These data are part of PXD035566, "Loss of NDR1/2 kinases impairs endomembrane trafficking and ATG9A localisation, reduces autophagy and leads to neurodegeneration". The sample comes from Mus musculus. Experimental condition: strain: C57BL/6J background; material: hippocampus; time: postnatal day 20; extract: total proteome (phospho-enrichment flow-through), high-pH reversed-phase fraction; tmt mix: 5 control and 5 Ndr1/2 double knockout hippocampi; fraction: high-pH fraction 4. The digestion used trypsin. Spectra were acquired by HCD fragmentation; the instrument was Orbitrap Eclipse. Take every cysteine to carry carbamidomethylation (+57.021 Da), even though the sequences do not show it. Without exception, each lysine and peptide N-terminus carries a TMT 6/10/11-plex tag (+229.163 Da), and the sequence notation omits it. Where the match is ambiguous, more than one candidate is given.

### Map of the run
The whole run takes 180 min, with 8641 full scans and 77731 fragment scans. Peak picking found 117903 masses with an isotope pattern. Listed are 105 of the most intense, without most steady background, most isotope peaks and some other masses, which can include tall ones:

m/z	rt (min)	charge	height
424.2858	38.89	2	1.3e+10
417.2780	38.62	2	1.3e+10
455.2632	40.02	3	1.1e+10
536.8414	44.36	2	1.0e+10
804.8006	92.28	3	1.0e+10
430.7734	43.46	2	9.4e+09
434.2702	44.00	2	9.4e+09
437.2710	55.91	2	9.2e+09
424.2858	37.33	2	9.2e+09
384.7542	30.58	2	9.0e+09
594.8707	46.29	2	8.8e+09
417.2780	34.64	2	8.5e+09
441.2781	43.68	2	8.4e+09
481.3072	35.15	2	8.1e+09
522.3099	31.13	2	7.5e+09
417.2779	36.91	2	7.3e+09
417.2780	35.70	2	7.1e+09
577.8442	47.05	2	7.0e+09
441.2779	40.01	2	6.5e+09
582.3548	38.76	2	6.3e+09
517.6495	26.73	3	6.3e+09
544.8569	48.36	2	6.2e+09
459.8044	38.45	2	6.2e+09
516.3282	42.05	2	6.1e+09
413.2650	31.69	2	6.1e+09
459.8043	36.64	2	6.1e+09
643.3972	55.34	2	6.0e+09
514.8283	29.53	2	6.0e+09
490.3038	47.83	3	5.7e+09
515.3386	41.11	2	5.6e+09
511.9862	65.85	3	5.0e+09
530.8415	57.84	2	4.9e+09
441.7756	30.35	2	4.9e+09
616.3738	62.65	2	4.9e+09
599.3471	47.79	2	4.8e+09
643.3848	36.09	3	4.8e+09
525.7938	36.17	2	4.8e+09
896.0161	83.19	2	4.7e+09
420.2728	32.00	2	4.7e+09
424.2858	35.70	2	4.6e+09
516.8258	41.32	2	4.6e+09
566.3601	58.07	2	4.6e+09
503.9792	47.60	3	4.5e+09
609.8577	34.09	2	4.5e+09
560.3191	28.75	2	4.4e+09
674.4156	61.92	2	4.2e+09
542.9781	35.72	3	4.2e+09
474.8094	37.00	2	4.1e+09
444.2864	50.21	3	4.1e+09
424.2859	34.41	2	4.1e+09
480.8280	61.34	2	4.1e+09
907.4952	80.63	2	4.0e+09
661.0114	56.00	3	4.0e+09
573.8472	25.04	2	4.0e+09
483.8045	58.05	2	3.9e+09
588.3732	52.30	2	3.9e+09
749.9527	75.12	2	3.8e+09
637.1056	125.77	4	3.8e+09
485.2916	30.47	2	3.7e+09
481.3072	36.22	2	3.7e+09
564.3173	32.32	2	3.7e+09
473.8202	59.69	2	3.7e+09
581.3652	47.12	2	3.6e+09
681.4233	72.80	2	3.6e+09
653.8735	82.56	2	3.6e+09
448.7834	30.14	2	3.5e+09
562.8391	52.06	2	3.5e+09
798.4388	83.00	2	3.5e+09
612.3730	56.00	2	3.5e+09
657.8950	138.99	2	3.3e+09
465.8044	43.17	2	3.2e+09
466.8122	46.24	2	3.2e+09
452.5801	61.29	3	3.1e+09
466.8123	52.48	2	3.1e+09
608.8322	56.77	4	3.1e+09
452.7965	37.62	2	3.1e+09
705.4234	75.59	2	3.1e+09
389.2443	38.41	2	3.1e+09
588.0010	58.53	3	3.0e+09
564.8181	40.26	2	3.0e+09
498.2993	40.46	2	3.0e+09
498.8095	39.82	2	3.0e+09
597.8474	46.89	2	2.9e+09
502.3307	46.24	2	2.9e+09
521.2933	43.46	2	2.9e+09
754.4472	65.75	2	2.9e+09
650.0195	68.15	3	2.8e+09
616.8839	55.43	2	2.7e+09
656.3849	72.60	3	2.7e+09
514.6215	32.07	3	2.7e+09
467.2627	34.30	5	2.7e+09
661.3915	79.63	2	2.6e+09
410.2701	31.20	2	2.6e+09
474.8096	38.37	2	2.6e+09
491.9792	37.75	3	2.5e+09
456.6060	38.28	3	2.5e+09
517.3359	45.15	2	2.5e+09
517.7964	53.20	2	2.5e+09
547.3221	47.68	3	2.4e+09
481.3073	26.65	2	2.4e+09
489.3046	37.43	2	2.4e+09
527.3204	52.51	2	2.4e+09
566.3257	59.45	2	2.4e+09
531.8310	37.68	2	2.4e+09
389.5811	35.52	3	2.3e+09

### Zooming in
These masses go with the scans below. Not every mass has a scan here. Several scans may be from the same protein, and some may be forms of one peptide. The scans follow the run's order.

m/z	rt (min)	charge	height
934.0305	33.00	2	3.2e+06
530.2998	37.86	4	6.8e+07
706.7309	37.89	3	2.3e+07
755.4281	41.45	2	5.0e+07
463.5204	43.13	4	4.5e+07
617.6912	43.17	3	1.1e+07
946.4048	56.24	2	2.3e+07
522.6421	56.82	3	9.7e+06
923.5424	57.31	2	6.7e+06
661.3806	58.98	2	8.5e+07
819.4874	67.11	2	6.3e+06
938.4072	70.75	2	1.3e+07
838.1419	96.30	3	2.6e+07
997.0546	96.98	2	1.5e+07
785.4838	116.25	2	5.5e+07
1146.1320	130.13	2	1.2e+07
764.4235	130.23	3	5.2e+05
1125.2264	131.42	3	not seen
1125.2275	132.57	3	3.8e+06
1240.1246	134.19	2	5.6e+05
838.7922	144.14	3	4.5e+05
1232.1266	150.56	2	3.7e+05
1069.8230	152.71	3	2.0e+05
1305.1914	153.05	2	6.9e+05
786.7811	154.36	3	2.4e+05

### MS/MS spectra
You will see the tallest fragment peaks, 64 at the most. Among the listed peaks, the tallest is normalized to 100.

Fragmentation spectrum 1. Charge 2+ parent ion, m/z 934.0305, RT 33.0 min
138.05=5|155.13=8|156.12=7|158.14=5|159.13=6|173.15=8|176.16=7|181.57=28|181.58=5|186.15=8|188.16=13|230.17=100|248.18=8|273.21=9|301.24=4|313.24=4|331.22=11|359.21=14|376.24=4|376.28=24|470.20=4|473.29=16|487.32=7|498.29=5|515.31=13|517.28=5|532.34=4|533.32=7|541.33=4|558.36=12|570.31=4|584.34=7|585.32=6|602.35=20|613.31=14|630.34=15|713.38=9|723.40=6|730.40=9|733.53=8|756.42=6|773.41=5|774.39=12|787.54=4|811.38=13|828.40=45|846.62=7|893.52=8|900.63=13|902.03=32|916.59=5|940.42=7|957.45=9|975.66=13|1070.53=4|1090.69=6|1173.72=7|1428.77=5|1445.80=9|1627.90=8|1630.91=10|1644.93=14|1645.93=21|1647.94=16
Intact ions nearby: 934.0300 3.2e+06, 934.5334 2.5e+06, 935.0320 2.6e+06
What each peak is: 376.28 y1, 733.53 y2, 846.62 y3, 975.66 y4, 1090.69 y5, 359.21 b1, 515.31 b2, 630.34 b3, 1173.72 y6-CH4SO, 498.29 b2-NH3, 613.31 b3-NH3, 713.38 b4-CH4SO, 828.40 b5-CH4SO, 957.45 b6-CH4SO, 1070.53 b7-CH4SO, 331.22 a1, 487.32 a2, 602.35 a3, 902.03 parent-CH4SO 2+, 230.17 tag ion
Candidate peptides:
- ERDM[Oxidation]DELKK, 99%
Protein: Sodium/potassium-transporting ATPase subunit alpha-1 (Atp1a1, Q8VDN2)

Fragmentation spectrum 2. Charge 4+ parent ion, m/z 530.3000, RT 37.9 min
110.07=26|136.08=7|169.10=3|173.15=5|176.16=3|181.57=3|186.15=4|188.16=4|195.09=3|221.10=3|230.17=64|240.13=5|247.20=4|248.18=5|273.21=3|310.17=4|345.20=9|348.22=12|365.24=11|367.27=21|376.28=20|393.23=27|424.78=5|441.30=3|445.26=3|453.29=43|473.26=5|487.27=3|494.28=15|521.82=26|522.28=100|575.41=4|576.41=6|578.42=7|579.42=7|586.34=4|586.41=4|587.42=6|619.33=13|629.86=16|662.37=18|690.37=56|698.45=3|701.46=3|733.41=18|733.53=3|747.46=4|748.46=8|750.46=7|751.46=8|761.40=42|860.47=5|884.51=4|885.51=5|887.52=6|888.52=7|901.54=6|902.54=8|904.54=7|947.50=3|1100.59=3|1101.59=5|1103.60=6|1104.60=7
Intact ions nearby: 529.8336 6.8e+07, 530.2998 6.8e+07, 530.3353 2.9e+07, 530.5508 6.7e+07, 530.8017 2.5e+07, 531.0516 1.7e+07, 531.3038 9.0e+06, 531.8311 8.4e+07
What each peak is: 376.28 y1, 733.53 y2, 367.27 y2 2+, 424.78 y3 2+, 453.29 y4 2+, 521.82 y5 2+, 348.22 y5 3+, 586.34 y6 2+, 629.86 y7 2+, 393.23 b1, 522.28 b2, 619.33 b3, 690.37 b4, 761.40 b5, 860.47 b6, 947.50 b7, 365.24 a1, 494.28 a2, 662.37 a4, 733.41 a5, 169.10 PA internal, 195.09 HG internal, 240.13 PAA internal, 110.07 H immonium, 136.08 Y immonium, 230.17 tag ion
Candidate peptides:
- YEPAAVSEHGDKK, 99%
Protein: Sodium/potassium-transporting ATPase subunit alpha-1 (Atp1a1, Q8VDN2)

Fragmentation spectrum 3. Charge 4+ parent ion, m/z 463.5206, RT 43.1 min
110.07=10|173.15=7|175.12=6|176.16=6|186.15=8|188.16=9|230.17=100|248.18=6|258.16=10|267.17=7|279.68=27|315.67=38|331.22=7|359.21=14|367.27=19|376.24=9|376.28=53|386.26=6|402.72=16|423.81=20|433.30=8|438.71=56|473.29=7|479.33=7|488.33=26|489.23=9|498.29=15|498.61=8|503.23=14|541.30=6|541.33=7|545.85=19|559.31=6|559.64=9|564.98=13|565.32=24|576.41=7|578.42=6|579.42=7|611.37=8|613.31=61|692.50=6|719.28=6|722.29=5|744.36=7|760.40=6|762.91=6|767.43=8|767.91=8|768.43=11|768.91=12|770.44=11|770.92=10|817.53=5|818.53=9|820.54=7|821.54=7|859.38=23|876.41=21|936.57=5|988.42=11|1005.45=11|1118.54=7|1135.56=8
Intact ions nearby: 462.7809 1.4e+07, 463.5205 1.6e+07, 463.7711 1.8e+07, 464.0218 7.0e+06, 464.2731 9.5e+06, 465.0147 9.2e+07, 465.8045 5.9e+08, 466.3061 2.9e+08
What each peak is: 376.28 y1, 367.27 y2 2+, 423.81 y3 2+, 488.33 y4 2+, 545.85 y5 2+, 611.37 y6 2+, 498.29 y8 3+, 359.21 b1, 258.16 b2 2+, 315.67 b3 2+, 876.41 b5, 438.71 b5 2+, 1005.45 b6, 503.23 b6 2+, 1118.54 b7, 479.33 y4-H2O 2+, 613.31 b3-NH3, 744.36 b4-NH3, 859.38 b5-NH3, 988.42 b6-NH3, 331.22 a1, 230.17 tag ion
Candidate peptides:
- ERDMDELKK, 99%
Protein: Sodium/potassium-transporting ATPase subunit alpha-1 (Atp1a1, Q8VDN2)

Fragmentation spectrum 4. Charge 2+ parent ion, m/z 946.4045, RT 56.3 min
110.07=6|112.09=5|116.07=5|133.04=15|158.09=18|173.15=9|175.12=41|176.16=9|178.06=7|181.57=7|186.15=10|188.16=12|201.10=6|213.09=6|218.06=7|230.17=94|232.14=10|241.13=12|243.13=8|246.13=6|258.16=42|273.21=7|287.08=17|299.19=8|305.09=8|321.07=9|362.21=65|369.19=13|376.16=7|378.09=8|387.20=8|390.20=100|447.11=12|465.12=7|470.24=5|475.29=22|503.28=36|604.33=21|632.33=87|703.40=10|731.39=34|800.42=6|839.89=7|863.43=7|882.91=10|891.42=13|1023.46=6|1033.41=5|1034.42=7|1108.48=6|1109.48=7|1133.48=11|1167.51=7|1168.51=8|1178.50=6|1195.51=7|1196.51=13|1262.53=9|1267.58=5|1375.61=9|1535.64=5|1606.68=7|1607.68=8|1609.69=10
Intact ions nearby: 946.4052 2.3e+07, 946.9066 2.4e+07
What each peak is: 175.12 y1, 390.20 b1, 503.28 b2, 632.33 b3, 731.39 b4, 891.42 b5, 1108.48 b7, 1195.51 b8, 158.09 y1-NH3, 258.16 y2-CH4SO, 387.20 y3-CH4SO, 362.21 a1, 475.29 a2, 604.33 a3, 703.40 a4, 863.43 a5, 1167.51 a8, 218.06 CG internal, 243.13 IE internal, 287.08 CGS-H2O internal, 305.09 CGS internal, 321.07 CC internal, 378.09 CCG internal, 465.12 CCGS internal, 112.09 R-NH3 immonium, 133.04 C(cam) immonium, 230.17 tag ion, 1109.48 b7 M+1, 1168.51 a8 M+1
Candidate peptides:
- CIEVCCGSVM[Oxidation]EM[Oxidation]R, 99%
Protein: Sodium/potassium-transporting ATPase subunit alpha-1 (Atp1a1, Q8VDN2)

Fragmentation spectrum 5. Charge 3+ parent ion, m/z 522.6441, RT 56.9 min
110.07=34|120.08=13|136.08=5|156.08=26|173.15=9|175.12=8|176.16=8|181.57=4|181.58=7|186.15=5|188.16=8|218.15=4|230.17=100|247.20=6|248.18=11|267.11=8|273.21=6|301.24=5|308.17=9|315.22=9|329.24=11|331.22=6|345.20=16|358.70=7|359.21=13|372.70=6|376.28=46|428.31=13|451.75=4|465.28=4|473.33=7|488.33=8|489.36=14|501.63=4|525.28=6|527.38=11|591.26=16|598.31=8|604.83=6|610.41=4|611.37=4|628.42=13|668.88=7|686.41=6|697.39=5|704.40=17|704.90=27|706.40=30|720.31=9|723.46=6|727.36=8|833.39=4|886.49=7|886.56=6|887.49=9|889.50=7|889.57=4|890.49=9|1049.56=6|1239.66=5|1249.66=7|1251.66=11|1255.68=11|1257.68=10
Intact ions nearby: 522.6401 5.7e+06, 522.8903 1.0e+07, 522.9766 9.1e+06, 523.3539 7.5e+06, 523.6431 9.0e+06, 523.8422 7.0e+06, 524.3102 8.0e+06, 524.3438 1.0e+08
Compared with scan 3, the neutral mass is about 285.14 Da lighter. Shared peaks include scan 3's y1, y4 2+ and y6 2+. Shifted by that mass: scan 3's b5 to 591.26 (b3 here), b6 to 720.31 (b4 here), b7 to 833.39 (b5 here).
What each peak is: 376.28 y1, 488.33 y4 2+, 611.37 y6 2+, 345.20 b1, 591.26 b3, 720.31 b4, 833.39 b5, 230.17 tag ion
Candidate peptides:
- DMDELKK, 90%
Protein: Sodium/potassium-transporting ATPase subunit alpha-1 (Atp1a1, Q8VDN2)

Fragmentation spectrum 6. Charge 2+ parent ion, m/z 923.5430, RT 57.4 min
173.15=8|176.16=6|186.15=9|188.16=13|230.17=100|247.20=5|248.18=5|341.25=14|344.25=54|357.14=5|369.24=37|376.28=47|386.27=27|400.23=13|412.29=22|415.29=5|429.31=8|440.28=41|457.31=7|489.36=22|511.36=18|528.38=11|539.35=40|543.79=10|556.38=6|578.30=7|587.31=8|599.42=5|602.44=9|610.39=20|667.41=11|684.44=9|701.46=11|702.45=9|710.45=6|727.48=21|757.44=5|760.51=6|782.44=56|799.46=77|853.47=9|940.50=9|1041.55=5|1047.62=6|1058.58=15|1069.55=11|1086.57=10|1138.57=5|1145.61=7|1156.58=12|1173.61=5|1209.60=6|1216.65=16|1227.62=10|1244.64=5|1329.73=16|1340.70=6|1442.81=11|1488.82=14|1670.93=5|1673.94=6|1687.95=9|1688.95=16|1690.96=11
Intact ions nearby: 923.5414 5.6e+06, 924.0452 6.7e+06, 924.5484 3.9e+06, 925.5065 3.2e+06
What each peak is: 376.28 y1, 489.36 y2, 602.44 y3, 760.51 y5, 1047.62 y8, 386.27 b1, 457.31 b2, 556.38 b3, 684.44 b5, 799.46 b6, 1086.57 b9, 543.79 b9 2+, 1173.61 b10, 587.31 b10 2+, 1244.64 b11, 1442.81 y13-H2O, 440.28 b2-NH3, 539.35 b3-NH3, 610.39 b4-NH3, 667.41 b5-NH3, 782.44 b6-NH3, 853.47 b7-NH3, 940.50 b8-NH3, 1069.55 b9-NH3, 1156.58 b10-NH3, 578.30 b10-H2O 2+, 1227.62 b11-NH3, 1340.70 b12-NH3, 429.31 a2, 528.38 a3, 1058.58 a9, 1145.61 a10, 1216.65 a11, 230.17 tag ion
Candidate peptides:
- RAVAGDASESALLK, 99%
Protein: Sodium/potassium-transporting ATPase subunit alpha-1 (Atp1a1, Q8VDN2)

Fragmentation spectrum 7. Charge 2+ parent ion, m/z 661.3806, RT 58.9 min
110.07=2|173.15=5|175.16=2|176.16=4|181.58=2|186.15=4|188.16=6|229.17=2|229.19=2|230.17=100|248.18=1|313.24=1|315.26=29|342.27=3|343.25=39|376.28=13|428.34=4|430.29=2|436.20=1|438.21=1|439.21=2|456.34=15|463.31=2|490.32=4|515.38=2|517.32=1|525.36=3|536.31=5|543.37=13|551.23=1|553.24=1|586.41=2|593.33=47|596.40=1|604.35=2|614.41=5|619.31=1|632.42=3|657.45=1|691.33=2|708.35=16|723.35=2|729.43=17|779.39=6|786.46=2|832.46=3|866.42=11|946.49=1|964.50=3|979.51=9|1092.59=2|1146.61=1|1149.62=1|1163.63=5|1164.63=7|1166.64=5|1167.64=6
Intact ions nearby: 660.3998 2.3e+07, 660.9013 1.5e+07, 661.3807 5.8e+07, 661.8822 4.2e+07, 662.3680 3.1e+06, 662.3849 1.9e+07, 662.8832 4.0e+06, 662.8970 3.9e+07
What each peak is: 376.28 y1, 536.31 y2, 593.33 y3, 708.35 y4, 779.39 y5, 866.42 y6, 979.51 y7, 343.25 b1, 456.34 b2, 543.37 b3, 614.41 b4, 729.43 b5, 786.46 b6, 946.49 b7, 691.33 y4-NH3, 525.36 b3-H2O, 596.40 b4-H2O, 315.26 a1, 428.34 a2, 515.38 a3, 586.41 a4, 230.17 tag ion
Candidate peptides:
- IISAN[Deamidated]GCK, 99%
Protein: Sodium/potassium-transporting ATPase subunit alpha-1 (Atp1a1, Q8VDN2)

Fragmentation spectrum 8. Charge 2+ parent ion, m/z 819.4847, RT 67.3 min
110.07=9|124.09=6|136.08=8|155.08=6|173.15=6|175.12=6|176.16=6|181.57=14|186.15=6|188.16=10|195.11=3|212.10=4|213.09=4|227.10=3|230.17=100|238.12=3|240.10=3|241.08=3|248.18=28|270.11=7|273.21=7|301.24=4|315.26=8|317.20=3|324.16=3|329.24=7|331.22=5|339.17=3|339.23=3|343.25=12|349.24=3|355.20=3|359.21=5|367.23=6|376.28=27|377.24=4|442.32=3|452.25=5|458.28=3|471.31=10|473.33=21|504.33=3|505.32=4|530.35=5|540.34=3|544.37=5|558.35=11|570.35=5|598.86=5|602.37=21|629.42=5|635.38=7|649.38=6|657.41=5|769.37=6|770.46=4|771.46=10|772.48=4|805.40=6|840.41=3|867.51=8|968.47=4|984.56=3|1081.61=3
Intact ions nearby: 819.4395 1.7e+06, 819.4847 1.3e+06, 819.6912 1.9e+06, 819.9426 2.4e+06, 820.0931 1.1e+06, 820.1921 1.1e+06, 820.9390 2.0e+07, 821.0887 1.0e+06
What each peak is: 376.28 y1, 473.33 y2, 544.37 y3, 770.46 y5, 867.51 y6, 343.25 b1, 471.31 b2, 558.35 b3, 657.41 b4, 771.46 b5, 540.34 b3-H2O, 315.26 a1, 530.35 a3, 629.42 a4, 324.16 PPE internal, 230.17 tag ion
Candidate peptides:
- LQSVNPPEAPK, 99%
Protein: G-patch domain and KOW motifs-containing protein (Gpkow, Q56A08)

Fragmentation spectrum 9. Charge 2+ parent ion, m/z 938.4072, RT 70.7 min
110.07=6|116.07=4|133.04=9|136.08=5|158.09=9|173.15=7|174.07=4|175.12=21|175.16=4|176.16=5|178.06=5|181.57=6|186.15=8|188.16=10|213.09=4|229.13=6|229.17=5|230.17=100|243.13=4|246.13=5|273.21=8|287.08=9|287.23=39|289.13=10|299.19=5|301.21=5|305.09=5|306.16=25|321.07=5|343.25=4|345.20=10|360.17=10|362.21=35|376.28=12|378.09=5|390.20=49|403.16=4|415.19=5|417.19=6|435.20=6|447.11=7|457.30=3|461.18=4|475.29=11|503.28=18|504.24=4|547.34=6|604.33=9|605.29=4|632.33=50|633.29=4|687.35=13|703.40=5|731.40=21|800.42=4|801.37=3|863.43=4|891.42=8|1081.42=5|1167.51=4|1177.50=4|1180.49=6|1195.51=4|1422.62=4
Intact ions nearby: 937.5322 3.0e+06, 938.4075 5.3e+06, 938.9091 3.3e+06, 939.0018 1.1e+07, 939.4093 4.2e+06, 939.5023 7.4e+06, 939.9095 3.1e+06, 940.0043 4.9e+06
Relative to scan 4, the neutral mass is about 15.99 Da lighter. Shared peaks include that scan's b1, b2, b3, b4, b5, b8 and y1.
What each peak is: 175.12 y1, 306.16 y2, 435.20 y3, 390.20 b1, 503.28 b2, 632.33 b3, 731.40 b4, 891.42 b5, 1195.51 b8, 158.09 y1-NH3, 289.13 y2-NH3, 417.19 y3-H2O, 1081.42 y9-CH4SO, 1180.49 y10-CH4SO, 1422.62 y12-CH4SO, 1177.50 b8-H2O, 362.21 a1, 475.29 a2, 604.33 a3, 703.40 a4, 863.43 a5, 1167.51 a8, 243.13 IE internal, 287.08 CGS-H2O internal, 305.09 CGS internal, 321.07 CC internal, 378.09 CCG internal, 133.04 C(cam) immonium, 230.17 tag ion
Candidate peptides:
- CIEVCCGSVM[Oxidation]EMR, 99%
Protein: Sodium/potassium-transporting ATPase subunit alpha-1 (Atp1a1, Q8VDN2)

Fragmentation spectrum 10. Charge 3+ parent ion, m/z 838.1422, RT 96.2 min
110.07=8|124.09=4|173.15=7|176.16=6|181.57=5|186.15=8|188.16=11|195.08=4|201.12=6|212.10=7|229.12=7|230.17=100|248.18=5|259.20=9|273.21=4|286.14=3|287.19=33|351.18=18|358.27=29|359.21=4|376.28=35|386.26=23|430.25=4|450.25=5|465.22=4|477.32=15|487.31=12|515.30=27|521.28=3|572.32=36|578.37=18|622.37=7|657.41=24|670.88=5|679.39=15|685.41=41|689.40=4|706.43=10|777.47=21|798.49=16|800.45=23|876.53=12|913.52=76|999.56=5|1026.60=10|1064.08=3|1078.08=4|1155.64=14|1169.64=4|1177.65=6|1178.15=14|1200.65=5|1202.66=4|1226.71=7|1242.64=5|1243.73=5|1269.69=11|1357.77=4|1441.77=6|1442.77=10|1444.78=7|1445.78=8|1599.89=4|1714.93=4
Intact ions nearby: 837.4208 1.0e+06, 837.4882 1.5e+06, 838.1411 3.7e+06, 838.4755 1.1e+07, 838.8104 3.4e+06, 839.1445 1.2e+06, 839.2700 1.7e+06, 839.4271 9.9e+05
What each peak is: 376.28 y1, 477.32 y2, 578.37 y3, 706.43 y4, 777.47 y5, 876.53 y6, 1243.73 y9, 622.37 y9 2+, 1357.77 y10, 679.39 y10 2+, 1599.89 y12, 800.45 y12 2+, 1714.93 y13, 999.56 y16 2+, 1064.08 y17 2+, 287.19 b1, 386.26 b2, 515.30 b3, 572.32 b4, 685.41 b5, 798.49 b6, 913.52 b7, 1026.60 b8, 1155.64 b9, 1269.69 b10, 689.40 y4-NH3, 1226.71 y9-NH3, 670.88 y10-NH3 2+, 259.20 a1, 358.27 a2, 487.31 a3, 657.41 a5, 201.12 VE-CO internal, 212.10 NP internal, 229.12 VE internal, 286.14 VEG internal, 230.17 tag ion
Candidate peptides:
- GVEGLIDIENPNRVAQTTK, 99%
Protein: 28 kDa heat- and acid-stable phosphoprotein (Pdap1, Q3UHX2)

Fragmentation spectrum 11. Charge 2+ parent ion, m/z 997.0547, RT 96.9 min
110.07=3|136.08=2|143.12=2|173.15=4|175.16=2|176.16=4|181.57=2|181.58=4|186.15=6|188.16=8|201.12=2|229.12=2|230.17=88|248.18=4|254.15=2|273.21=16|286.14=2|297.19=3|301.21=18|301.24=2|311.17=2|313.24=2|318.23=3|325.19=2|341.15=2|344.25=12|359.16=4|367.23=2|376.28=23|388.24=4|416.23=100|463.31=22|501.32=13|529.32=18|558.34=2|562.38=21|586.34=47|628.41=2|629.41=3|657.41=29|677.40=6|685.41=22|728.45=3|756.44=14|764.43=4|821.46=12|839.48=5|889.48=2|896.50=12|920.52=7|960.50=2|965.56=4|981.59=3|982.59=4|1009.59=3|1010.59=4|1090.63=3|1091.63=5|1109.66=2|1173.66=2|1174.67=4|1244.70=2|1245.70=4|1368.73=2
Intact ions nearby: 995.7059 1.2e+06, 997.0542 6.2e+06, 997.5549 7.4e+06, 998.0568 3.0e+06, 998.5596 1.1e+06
What each peak is: 376.28 y1, 463.31 y2, 562.38 y3, 677.40 y4, 764.43 y5, 821.46 y6, 920.52 y7, 1090.63 y9, 301.21 b1, 416.23 b2, 529.32 b3, 586.34 b4, 685.41 b5, 756.44 b6, 960.50 b8, 1173.66 y10-CH4SO, 1244.70 y11-CH4SO, 839.48 b7-CH4SO, 896.50 b8-CH4SO, 1009.59 b9-CH4SO, 273.21 a1, 388.24 a2, 501.32 a3, 558.34 a4, 657.41 a5, 728.45 a6, 201.12 DI-CO internal, 229.12 DI internal, 286.14 DIG internal, 359.16 VGSD internal, 230.17 tag ion, 1010.59 b9-CH4SO M+1
Candidate peptides:
- ADIGVAM[Oxidation]GIVGSDVSK, 99%
Protein: Sodium/potassium-transporting ATPase subunit alpha-1 (Atp1a1, Q8VDN2)

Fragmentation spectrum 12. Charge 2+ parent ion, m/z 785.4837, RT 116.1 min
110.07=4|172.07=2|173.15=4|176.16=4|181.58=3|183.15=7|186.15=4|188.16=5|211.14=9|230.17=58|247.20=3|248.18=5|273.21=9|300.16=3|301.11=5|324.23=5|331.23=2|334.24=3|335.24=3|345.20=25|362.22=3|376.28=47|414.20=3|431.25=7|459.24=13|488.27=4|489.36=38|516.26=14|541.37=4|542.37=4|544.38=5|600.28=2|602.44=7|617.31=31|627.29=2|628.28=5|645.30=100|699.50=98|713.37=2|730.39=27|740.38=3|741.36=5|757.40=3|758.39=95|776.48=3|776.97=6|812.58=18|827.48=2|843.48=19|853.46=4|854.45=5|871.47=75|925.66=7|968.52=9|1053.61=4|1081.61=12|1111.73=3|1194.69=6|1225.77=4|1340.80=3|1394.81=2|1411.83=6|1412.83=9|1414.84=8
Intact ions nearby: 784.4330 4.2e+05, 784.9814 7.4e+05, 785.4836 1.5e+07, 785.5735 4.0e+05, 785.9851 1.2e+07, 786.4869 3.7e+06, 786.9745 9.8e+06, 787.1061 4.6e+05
What each peak is: 376.28 y1, 489.36 y2, 602.44 y3, 699.50 y4, 812.58 y5, 925.66 y6, 1111.73 y8, 1225.77 y9, 345.20 b1, 459.24 b2, 516.26 b3, 645.30 b4, 758.39 b5, 871.47 b6, 968.52 b7, 1081.61 b8, 1194.69 b9, 627.29 b4-H2O, 628.28 b4-NH3, 740.38 b5-H2O, 741.36 b5-NH3, 853.46 b6-H2O, 854.45 b6-NH3, 431.25 a2, 488.27 a3, 617.31 a4, 730.39 a5, 843.48 a6, 1053.61 a8, 776.48 parent-H2O 2+, 776.97 parent-NH3 2+, 172.07 NG internal, 183.15 LP-CO internal, 211.14 LP internal, 300.16 GEL internal, 301.11 NGE internal, 324.23 LLP internal, 414.20 NGEL internal, 230.17 tag ion
Candidate peptides:
- DNGELLPILK, 99%
Protein: Glutaredoxin-3 (Glrx3, Q9CQM9)

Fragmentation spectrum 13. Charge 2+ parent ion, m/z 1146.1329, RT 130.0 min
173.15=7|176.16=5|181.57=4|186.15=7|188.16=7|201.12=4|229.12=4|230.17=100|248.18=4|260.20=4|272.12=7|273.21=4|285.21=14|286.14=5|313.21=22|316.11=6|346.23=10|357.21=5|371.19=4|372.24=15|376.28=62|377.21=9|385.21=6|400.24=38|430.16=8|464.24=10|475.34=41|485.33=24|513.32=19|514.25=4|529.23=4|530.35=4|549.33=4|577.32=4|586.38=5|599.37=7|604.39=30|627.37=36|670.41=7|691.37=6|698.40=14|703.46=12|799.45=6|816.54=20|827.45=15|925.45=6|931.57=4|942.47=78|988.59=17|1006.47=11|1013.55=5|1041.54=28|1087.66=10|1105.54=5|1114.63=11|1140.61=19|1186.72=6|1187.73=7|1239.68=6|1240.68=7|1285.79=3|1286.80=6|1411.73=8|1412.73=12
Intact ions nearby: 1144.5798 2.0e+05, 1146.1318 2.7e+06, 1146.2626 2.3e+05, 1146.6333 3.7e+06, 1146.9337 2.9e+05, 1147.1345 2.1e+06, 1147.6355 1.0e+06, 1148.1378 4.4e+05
What each peak is: 376.28 y1, 475.34 y2, 604.39 y3, 703.46 y4, 816.54 y5, 931.57 y6, 988.59 y7, 1087.66 y8, 1186.72 y9, 1285.79 y10, 377.21 b1, 464.24 b2, 577.32 b3, 691.37 b4, 1006.47 b7, 1105.54 b8, 586.38 y3-H2O, 400.24 b2-CH4SO, 513.32 b3-CH4SO, 627.37 b4-CH4SO, 698.40 b5-CH4SO, 827.45 b6-CH4SO, 942.47 b7-CH4SO, 1041.54 b8-CH4SO, 1140.61 b9-CH4SO, 1239.68 b10-CH4SO, 1411.73 b12-CH4SO, 549.33 a3, 272.12 VGD internal, 286.14 GDL internal, 316.11 AED internal, 371.19 VVGD internal, 385.21 VGDL internal, 430.16 NAED internal, 230.17 tag ion, 1187.73 y9 M+1, 1240.68 b10-CH4SO M+1, 1412.73 b12-CH4SO M+1
Candidate peptides:
- M[Oxidation]SINAEDVVVGDLVEVK, 99%
Protein: Sodium/potassium-transporting ATPase subunit alpha-1 (Atp1a1, Q8VDN2)

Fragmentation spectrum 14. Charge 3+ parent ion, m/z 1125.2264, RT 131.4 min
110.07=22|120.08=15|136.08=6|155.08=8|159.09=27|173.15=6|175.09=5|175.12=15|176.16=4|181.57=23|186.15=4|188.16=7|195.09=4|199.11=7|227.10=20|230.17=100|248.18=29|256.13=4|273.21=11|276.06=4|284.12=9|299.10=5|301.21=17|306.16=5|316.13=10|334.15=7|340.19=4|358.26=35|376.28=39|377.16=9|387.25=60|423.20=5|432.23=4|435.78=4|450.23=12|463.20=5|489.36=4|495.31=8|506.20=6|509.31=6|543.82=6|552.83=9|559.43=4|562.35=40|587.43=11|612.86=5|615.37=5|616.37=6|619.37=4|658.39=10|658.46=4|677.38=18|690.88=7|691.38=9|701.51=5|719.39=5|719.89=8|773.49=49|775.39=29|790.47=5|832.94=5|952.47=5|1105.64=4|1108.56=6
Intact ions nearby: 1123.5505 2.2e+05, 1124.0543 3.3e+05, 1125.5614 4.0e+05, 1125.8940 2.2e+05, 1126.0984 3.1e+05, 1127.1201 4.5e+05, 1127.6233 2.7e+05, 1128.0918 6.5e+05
What each peak is: 376.28 y1, 562.35 y2, 677.38 y3, 790.47 y4, 1108.56 y7, 587.43 b1, 658.46 b2, 773.49 b3, 387.25 b3 2+, 435.78 b4 2+, 509.31 b5 2+, 552.83 b6 2+, 690.88 b8 2+, 719.39 b9 2+, 358.26 y1-H2O, 543.82 b6-H2O 2+, 559.43 a1, 284.12 ADP internal, 340.19 PEI internal, 120.08 F immonium, 159.09 W immonium, 230.17 tag ion, 691.38 b8 2+ M+1, 719.89 b9 2+ M+1
Candidate peptides:
- KADPFSFEGPEIVDCDGCTIDWK, 99%
Protein: Nucleosome assembly protein 1-like 4 (Nap1l4, Q78ZA7)

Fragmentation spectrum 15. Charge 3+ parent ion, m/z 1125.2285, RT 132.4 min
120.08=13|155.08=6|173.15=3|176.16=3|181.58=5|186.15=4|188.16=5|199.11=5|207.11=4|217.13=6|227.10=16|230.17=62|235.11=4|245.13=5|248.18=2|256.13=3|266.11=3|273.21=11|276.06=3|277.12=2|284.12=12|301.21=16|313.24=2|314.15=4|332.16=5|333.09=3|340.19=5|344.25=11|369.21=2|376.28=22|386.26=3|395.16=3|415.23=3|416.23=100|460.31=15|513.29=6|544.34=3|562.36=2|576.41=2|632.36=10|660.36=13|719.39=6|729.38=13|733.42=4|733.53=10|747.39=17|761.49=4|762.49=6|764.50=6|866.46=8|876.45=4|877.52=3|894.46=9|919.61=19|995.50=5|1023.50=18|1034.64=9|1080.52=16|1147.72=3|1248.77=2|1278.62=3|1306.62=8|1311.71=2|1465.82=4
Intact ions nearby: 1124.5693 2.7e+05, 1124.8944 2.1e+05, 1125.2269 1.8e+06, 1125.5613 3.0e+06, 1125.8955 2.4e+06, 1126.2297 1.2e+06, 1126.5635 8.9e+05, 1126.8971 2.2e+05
What each peak is: 376.28 y1, 733.53 y2, 919.61 y3, 460.31 y3 2+, 1034.64 y4, 1147.72 y5, 1248.77 y6, 1465.82 y8, 733.42 y8 2+, 301.21 b1, 416.23 b2, 513.29 b3, 660.36 b4, 747.39 b5, 894.46 b6, 1023.50 b7, 1080.52 b8, 1306.62 b10, 729.38 b5-H2O, 876.45 b6-H2O, 273.21 a1, 632.36 a4, 719.39 a5, 866.46 a6, 995.50 a7, 1278.62 a10, 155.08 GP internal, 199.11 PE-CO internal, 207.11 FS-CO internal, 217.13 PF-CO internal, 227.10 PE internal, 235.11 FS internal, 245.13 PF internal, 266.11 EGP-H2O internal, 276.06 DC internal, 277.12 FE internal, 284.12 EGP internal, 314.15 PFS-H2O internal, 332.16 PFS internal, 333.09 CDG internal, 340.19 PEI internal, 544.34 WK internal, 120.08 F immonium, 230.17 tag ion
Candidate peptides:
- ADPFSFEGPEIVDCDGCTIDWKK, 99%
Protein: Nucleosome assembly protein 1-like 4 (Nap1l4, Q78ZA7)

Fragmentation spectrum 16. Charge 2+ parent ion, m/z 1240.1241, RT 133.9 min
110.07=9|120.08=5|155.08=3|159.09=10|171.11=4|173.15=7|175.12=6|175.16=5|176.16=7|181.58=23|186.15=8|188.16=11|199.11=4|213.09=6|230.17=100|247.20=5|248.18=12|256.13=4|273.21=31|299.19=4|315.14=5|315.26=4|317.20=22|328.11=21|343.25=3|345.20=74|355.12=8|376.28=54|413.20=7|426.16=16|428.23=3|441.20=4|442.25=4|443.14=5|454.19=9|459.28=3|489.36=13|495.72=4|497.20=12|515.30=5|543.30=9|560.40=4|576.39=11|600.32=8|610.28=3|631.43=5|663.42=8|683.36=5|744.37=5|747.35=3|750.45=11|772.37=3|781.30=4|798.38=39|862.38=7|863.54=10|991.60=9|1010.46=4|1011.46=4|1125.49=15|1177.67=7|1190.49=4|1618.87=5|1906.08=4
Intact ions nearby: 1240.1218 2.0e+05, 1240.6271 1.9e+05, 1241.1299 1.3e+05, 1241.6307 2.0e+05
What each peak is: 376.28 y1, 489.36 y2, 576.39 y3, 663.42 y4, 750.45 y5, 863.54 y6, 991.60 y7, 1177.67 y8, 345.20 b1, 442.25 b2, 543.30 b3, 600.32 b4, 747.35 b5, 862.38 b6, 683.36 b5-CH4SO, 798.38 b6-CH4SO, 1010.46 b8-CH4SO, 1125.49 b9-CH4SO, 317.20 a1, 515.30 a3, 256.13 PTG internal, 328.11 DPD internal, 428.23 IWQ internal, 441.20 PDDI internal, 443.14 DPDD internal, 159.09 W immonium, 230.17 tag ion, 1011.46 b8-CH4SO M+1
Candidate peptides:
- DPTGM[Oxidation]DPDDIWQLSSSLK, 99%
Protein: Signal peptidase complex subunit 2 (Spcs2, Q9CYN2)

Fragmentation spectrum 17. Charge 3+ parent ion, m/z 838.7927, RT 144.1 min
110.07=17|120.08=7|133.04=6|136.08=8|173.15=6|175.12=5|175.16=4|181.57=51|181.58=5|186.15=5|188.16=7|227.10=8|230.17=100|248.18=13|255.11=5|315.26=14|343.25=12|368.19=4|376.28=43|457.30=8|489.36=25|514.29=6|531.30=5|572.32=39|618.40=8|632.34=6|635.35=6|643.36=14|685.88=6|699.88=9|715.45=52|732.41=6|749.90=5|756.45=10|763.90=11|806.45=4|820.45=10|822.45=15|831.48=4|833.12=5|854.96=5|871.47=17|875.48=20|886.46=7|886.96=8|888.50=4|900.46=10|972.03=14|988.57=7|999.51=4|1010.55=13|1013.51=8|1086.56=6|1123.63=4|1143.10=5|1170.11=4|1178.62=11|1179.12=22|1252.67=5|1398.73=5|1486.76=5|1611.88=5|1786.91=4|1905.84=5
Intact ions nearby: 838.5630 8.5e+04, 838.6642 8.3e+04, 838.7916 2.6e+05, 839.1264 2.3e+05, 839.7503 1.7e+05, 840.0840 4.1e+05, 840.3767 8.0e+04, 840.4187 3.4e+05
What each peak is: 376.28 y1, 489.36 y2, 618.40 y3, 715.45 y4, 875.48 y5, 988.57 y6, 822.45 y11 2+, 972.03 y14 2+, 1086.56 y16 2+, 343.25 b1, 457.30 b2, 572.32 b3, 643.36 b4, 756.45 b5, 871.47 b6, 514.29 b7 2+, 635.35 b9 2+, 1398.73 b10, 699.88 b10 2+, 763.90 b11 2+, 820.45 b12 2+, 900.46 b13 2+, 1013.51 b15 2+, 1010.55 b7-NH3, 1123.63 b8-NH3, 1252.67 b9-NH3, 315.26 a1, 833.12 parent-NH3 3+, 227.10 PE internal, 133.04 C(cam) immonium, 230.17 tag ion
Candidate peptides:
- LNDALDRLEEQLCPELK, 99%
Protein: Microtubule-actin crosslinking factor 1 (Macf1, F6YKN8)

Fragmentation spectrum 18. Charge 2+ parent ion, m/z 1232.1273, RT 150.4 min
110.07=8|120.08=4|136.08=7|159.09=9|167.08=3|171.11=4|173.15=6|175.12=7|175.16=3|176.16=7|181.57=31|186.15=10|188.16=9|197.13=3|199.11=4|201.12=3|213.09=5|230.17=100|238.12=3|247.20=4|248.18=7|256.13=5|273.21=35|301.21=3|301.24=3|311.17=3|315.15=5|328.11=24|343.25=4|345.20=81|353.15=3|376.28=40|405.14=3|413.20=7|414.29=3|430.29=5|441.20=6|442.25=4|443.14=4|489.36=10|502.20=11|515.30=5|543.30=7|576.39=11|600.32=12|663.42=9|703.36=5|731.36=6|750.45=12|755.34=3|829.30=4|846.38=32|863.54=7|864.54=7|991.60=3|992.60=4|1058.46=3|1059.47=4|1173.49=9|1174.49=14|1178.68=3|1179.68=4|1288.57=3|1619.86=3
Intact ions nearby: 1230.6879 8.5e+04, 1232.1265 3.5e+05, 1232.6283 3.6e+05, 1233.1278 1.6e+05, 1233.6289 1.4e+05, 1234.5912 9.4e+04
Relative to scan 16, the neutral mass is about 15.99 Da lighter. Recurring here: that scan's b4, y1, y2, y3, y4, y5, y6 and y7. Moved by the same mass: scan 16's b5 to 731.36, b6 to 846.38.
What each peak is: 376.28 y1, 489.36 y2, 576.39 y3, 663.42 y4, 750.45 y5, 863.54 y6, 991.60 y7, 345.20 b1, 442.25 b2, 543.30 b3, 600.32 b4, 731.36 b5, 846.38 b6, 1058.46 b8, 1173.49 b9, 515.30 a3, 703.36 a5, 238.12 PTG-H2O internal, 256.13 PTG internal, 328.11 DPD internal, 405.14 TGMD internal, 441.20 PDDI internal, 443.14 DPDD internal, 502.20 PTGMD internal, 755.34 PDDIWQ internal, 159.09 W immonium, 230.17 tag ion, 864.54 y6 M+1, 992.60 y7 M+1
Candidate peptides:
- DPTGMDPDDIWQLSSSLK, 99%
Protein: Signal peptidase complex subunit 2 (Spcs2, Q9CYN2)

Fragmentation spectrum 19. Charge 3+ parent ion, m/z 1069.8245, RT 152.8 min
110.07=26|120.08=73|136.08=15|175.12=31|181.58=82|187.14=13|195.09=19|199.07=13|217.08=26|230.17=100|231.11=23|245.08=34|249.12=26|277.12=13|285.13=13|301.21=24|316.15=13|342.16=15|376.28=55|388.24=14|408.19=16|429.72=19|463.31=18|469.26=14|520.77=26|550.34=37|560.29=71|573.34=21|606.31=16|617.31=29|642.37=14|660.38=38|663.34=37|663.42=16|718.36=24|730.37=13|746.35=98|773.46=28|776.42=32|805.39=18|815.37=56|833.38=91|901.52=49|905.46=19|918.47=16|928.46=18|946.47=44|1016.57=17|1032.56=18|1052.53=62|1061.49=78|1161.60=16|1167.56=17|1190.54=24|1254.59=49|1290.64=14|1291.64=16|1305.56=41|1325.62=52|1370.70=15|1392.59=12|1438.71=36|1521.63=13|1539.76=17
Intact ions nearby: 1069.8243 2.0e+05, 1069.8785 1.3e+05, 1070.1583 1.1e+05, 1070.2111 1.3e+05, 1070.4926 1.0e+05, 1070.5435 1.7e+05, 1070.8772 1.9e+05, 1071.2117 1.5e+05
What each peak is: 175.12 y1, 469.26 y3, 606.31 y4, 663.34 y5, 776.42 y6, 905.46 y7, 1052.53 y8, 1167.56 y9, 1254.59 y10, 1325.62 y11, 1438.71 y12, 1539.76 y13, 301.21 b1, 388.24 b2, 560.29 b4, 617.31 b5, 746.35 b6, 833.38 b7, 946.47 b8, 1061.49 b9, 1190.54 b10, 1305.56 b11, 1392.59 b12, 1521.63 b13, 815.37 b7-H2O, 928.46 b8-H2O, 718.36 a6, 805.39 a7, 918.47 a8, 195.09 GH internal, 199.07 ES-H2O internal, 217.08 ES internal, 231.11 FT-H2O internal, 245.08 DE internal, 249.12 FT internal, 277.12 EF internal, 285.13 HF internal, 316.15 SLD internal, 342.16 GHF internal, 110.07 H immonium, 120.08 F immonium, 230.17 tag ion
Candidate peptides:
- ASGDGESLDEDSEFTLASDFEIGHFFR, 99%
Protein: Nucleosome assembly protein 1-like 4 (Nap1l4, Q78ZA7)

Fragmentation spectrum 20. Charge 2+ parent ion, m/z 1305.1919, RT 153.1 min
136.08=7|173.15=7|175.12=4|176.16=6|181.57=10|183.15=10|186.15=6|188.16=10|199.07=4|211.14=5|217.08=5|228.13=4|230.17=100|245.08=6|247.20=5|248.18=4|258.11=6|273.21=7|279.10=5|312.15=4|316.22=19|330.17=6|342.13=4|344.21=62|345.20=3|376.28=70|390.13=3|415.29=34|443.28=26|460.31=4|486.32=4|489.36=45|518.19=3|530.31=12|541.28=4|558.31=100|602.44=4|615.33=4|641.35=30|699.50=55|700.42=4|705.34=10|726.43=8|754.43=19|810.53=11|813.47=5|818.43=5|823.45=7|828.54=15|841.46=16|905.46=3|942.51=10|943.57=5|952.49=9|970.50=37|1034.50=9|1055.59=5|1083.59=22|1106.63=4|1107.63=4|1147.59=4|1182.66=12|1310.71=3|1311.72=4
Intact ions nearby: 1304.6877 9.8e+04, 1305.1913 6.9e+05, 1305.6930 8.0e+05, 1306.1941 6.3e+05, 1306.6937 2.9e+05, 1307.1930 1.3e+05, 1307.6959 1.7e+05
What each peak is: 376.28 y1, 489.36 y2, 602.44 y3, 699.50 y4, 828.54 y5, 943.57 y6, 1106.63 y7, 344.21 b1, 443.28 b2, 558.31 b3, 705.34 b4, 818.43 b5, 905.46 b6, 1034.50 b7, 1147.59 b8, 810.53 y5-H2O, 541.28 b3-NH3, 641.35 b4-CH4SO, 754.43 b5-CH4SO, 841.46 b6-CH4SO, 970.50 b7-CH4SO, 1083.59 b8-CH4SO, 1182.66 b9-CH4SO, 1310.71 b10-CH4SO, 316.22 a1, 415.29 a2, 530.31 a3, 183.15 PI-CO internal, 199.07 SE-H2O internal, 211.14 PI internal, 217.08 SE internal, 228.13 VQ internal, 245.08 DE internal, 258.11 QE internal, 279.10 YD internal, 312.15 LSE-H2O internal, 330.17 LSE internal, 342.13 DEP internal, 136.08 Y immonium, 230.17 tag ion, 1107.63 y7 M+1, 1311.72 b10-CH4SO M+1
Candidate peptides:
- NVDM[Oxidation]LSELVQEYDEPILK, 99%
Protein: Nucleosome assembly protein 1-like 4 (Nap1l4, Q78ZA7)

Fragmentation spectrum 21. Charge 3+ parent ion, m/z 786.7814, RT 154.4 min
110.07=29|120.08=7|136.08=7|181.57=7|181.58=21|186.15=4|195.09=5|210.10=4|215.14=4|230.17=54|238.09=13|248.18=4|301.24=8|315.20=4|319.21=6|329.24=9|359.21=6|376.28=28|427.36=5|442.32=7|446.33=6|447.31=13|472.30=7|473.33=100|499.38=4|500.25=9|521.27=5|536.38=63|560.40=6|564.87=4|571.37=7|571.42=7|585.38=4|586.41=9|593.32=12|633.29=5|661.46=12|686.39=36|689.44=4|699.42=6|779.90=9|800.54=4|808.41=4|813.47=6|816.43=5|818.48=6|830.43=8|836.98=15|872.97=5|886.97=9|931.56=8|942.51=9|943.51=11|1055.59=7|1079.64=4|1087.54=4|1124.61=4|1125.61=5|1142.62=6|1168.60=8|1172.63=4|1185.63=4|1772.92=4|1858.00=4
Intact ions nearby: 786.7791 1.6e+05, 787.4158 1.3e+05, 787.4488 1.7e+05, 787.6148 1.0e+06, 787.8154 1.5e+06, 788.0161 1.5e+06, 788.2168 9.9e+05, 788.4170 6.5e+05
What each peak is: 376.28 y1, 473.33 y2, 586.41 y3, 800.54 y5, 836.98 y12 2+, 329.24 b1, 442.32 b2, 571.37 b3, 686.39 b4, 1185.63 b8, 593.32 b8 2+, 779.90 b11 2+, 830.43 b12 2+, 1772.92 b13, 886.97 b13 2+, 943.51 b14 2+, 1168.60 b8-NH3, 301.24 a1, 215.14 TL internal, 500.25 EDVR internal, 230.17 tag ion
Candidate peptides:
- VLEDVREDMLETLIPK, 99%
Protein: G-patch domain and KOW motifs-containing protein (Gpkow, Q56A08)

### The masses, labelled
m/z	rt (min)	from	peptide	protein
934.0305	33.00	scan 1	ERDM[Oxidation]DELKK	Atp1a1
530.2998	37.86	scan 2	YEPAAVSEHGDKK	Atp1a1
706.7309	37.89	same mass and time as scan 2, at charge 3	YEPAAVSEHGDKK	Atp1a1
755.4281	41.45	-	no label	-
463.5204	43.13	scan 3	ERDMDELKK	Atp1a1
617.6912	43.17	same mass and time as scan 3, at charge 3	ERDMDELKK	Atp1a1
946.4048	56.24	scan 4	CIEVCCGSVM[Oxidation]EM[Oxidation]R	Atp1a1
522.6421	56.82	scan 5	DMDELKK	Atp1a1
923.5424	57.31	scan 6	RAVAGDASESALLK	Atp1a1
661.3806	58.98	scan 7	IISAN[Deamidated]GCK	Atp1a1
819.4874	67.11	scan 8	LQSVNPPEAPK	Gpkow
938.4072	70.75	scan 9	CIEVCCGSVM[Oxidation]EMR	Atp1a1
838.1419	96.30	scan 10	GVEGLIDIENPNRVAQTTK	Pdap1
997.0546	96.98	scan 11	ADIGVAM[Oxidation]GIVGSDVSK	Atp1a1
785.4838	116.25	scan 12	DNGELLPILK	Glrx3
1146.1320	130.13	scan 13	M[Oxidation]SINAEDVVVGDLVEVK	Atp1a1
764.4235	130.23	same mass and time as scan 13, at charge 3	M[Oxidation]SINAEDVVVGDLVEVK	Atp1a1
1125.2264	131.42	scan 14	KADPFSFEGPEIVDCDGCTIDWK	Nap1l4
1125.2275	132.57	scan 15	ADPFSFEGPEIVDCDGCTIDWKK	Nap1l4
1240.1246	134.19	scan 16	DPTGM[Oxidation]DPDDIWQLSSSLK	Spcs2
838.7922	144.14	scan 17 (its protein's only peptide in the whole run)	LNDALDRLEEQLCPELK	Macf1 (rests on one peptide)
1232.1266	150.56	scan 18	DPTGMDPDDIWQLSSSLK	Spcs2
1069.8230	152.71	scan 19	ASGDGESLDEDSEFTLASDFEIGHFFR	Nap1l4
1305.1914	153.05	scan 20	NVDM[Oxidation]LSELVQEYDEPILK	Nap1l4
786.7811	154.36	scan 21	VLEDVREDMLETLIPK	Gpkow

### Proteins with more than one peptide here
- Scans 1, 2, 3, 4, 5, 6, 7, 9, 11 and 13: 8 peptides of Sodium/potassium-transporting ATPase subunit alpha-1 (Atp1a1, Q8VDN2). These scans cover residues 10-22, 29-37, 178-194, 205-212, 445-471 and 728-743 of its 1023 residues.
- Scans 8 and 21: 2 peptides of G-patch domain and KOW motifs-containing protein (Gpkow, Q56A08). These scans cover residues 55-65 and 413-428 of its 488 residues.
- Scans 14, 15, 19 and 20: 4 peptides of Nucleosome assembly protein 1-like 4 (Nap1l4, Q78ZA7). These scans cover residues 169-186, 233-256 and 298-324 of its 375 residues.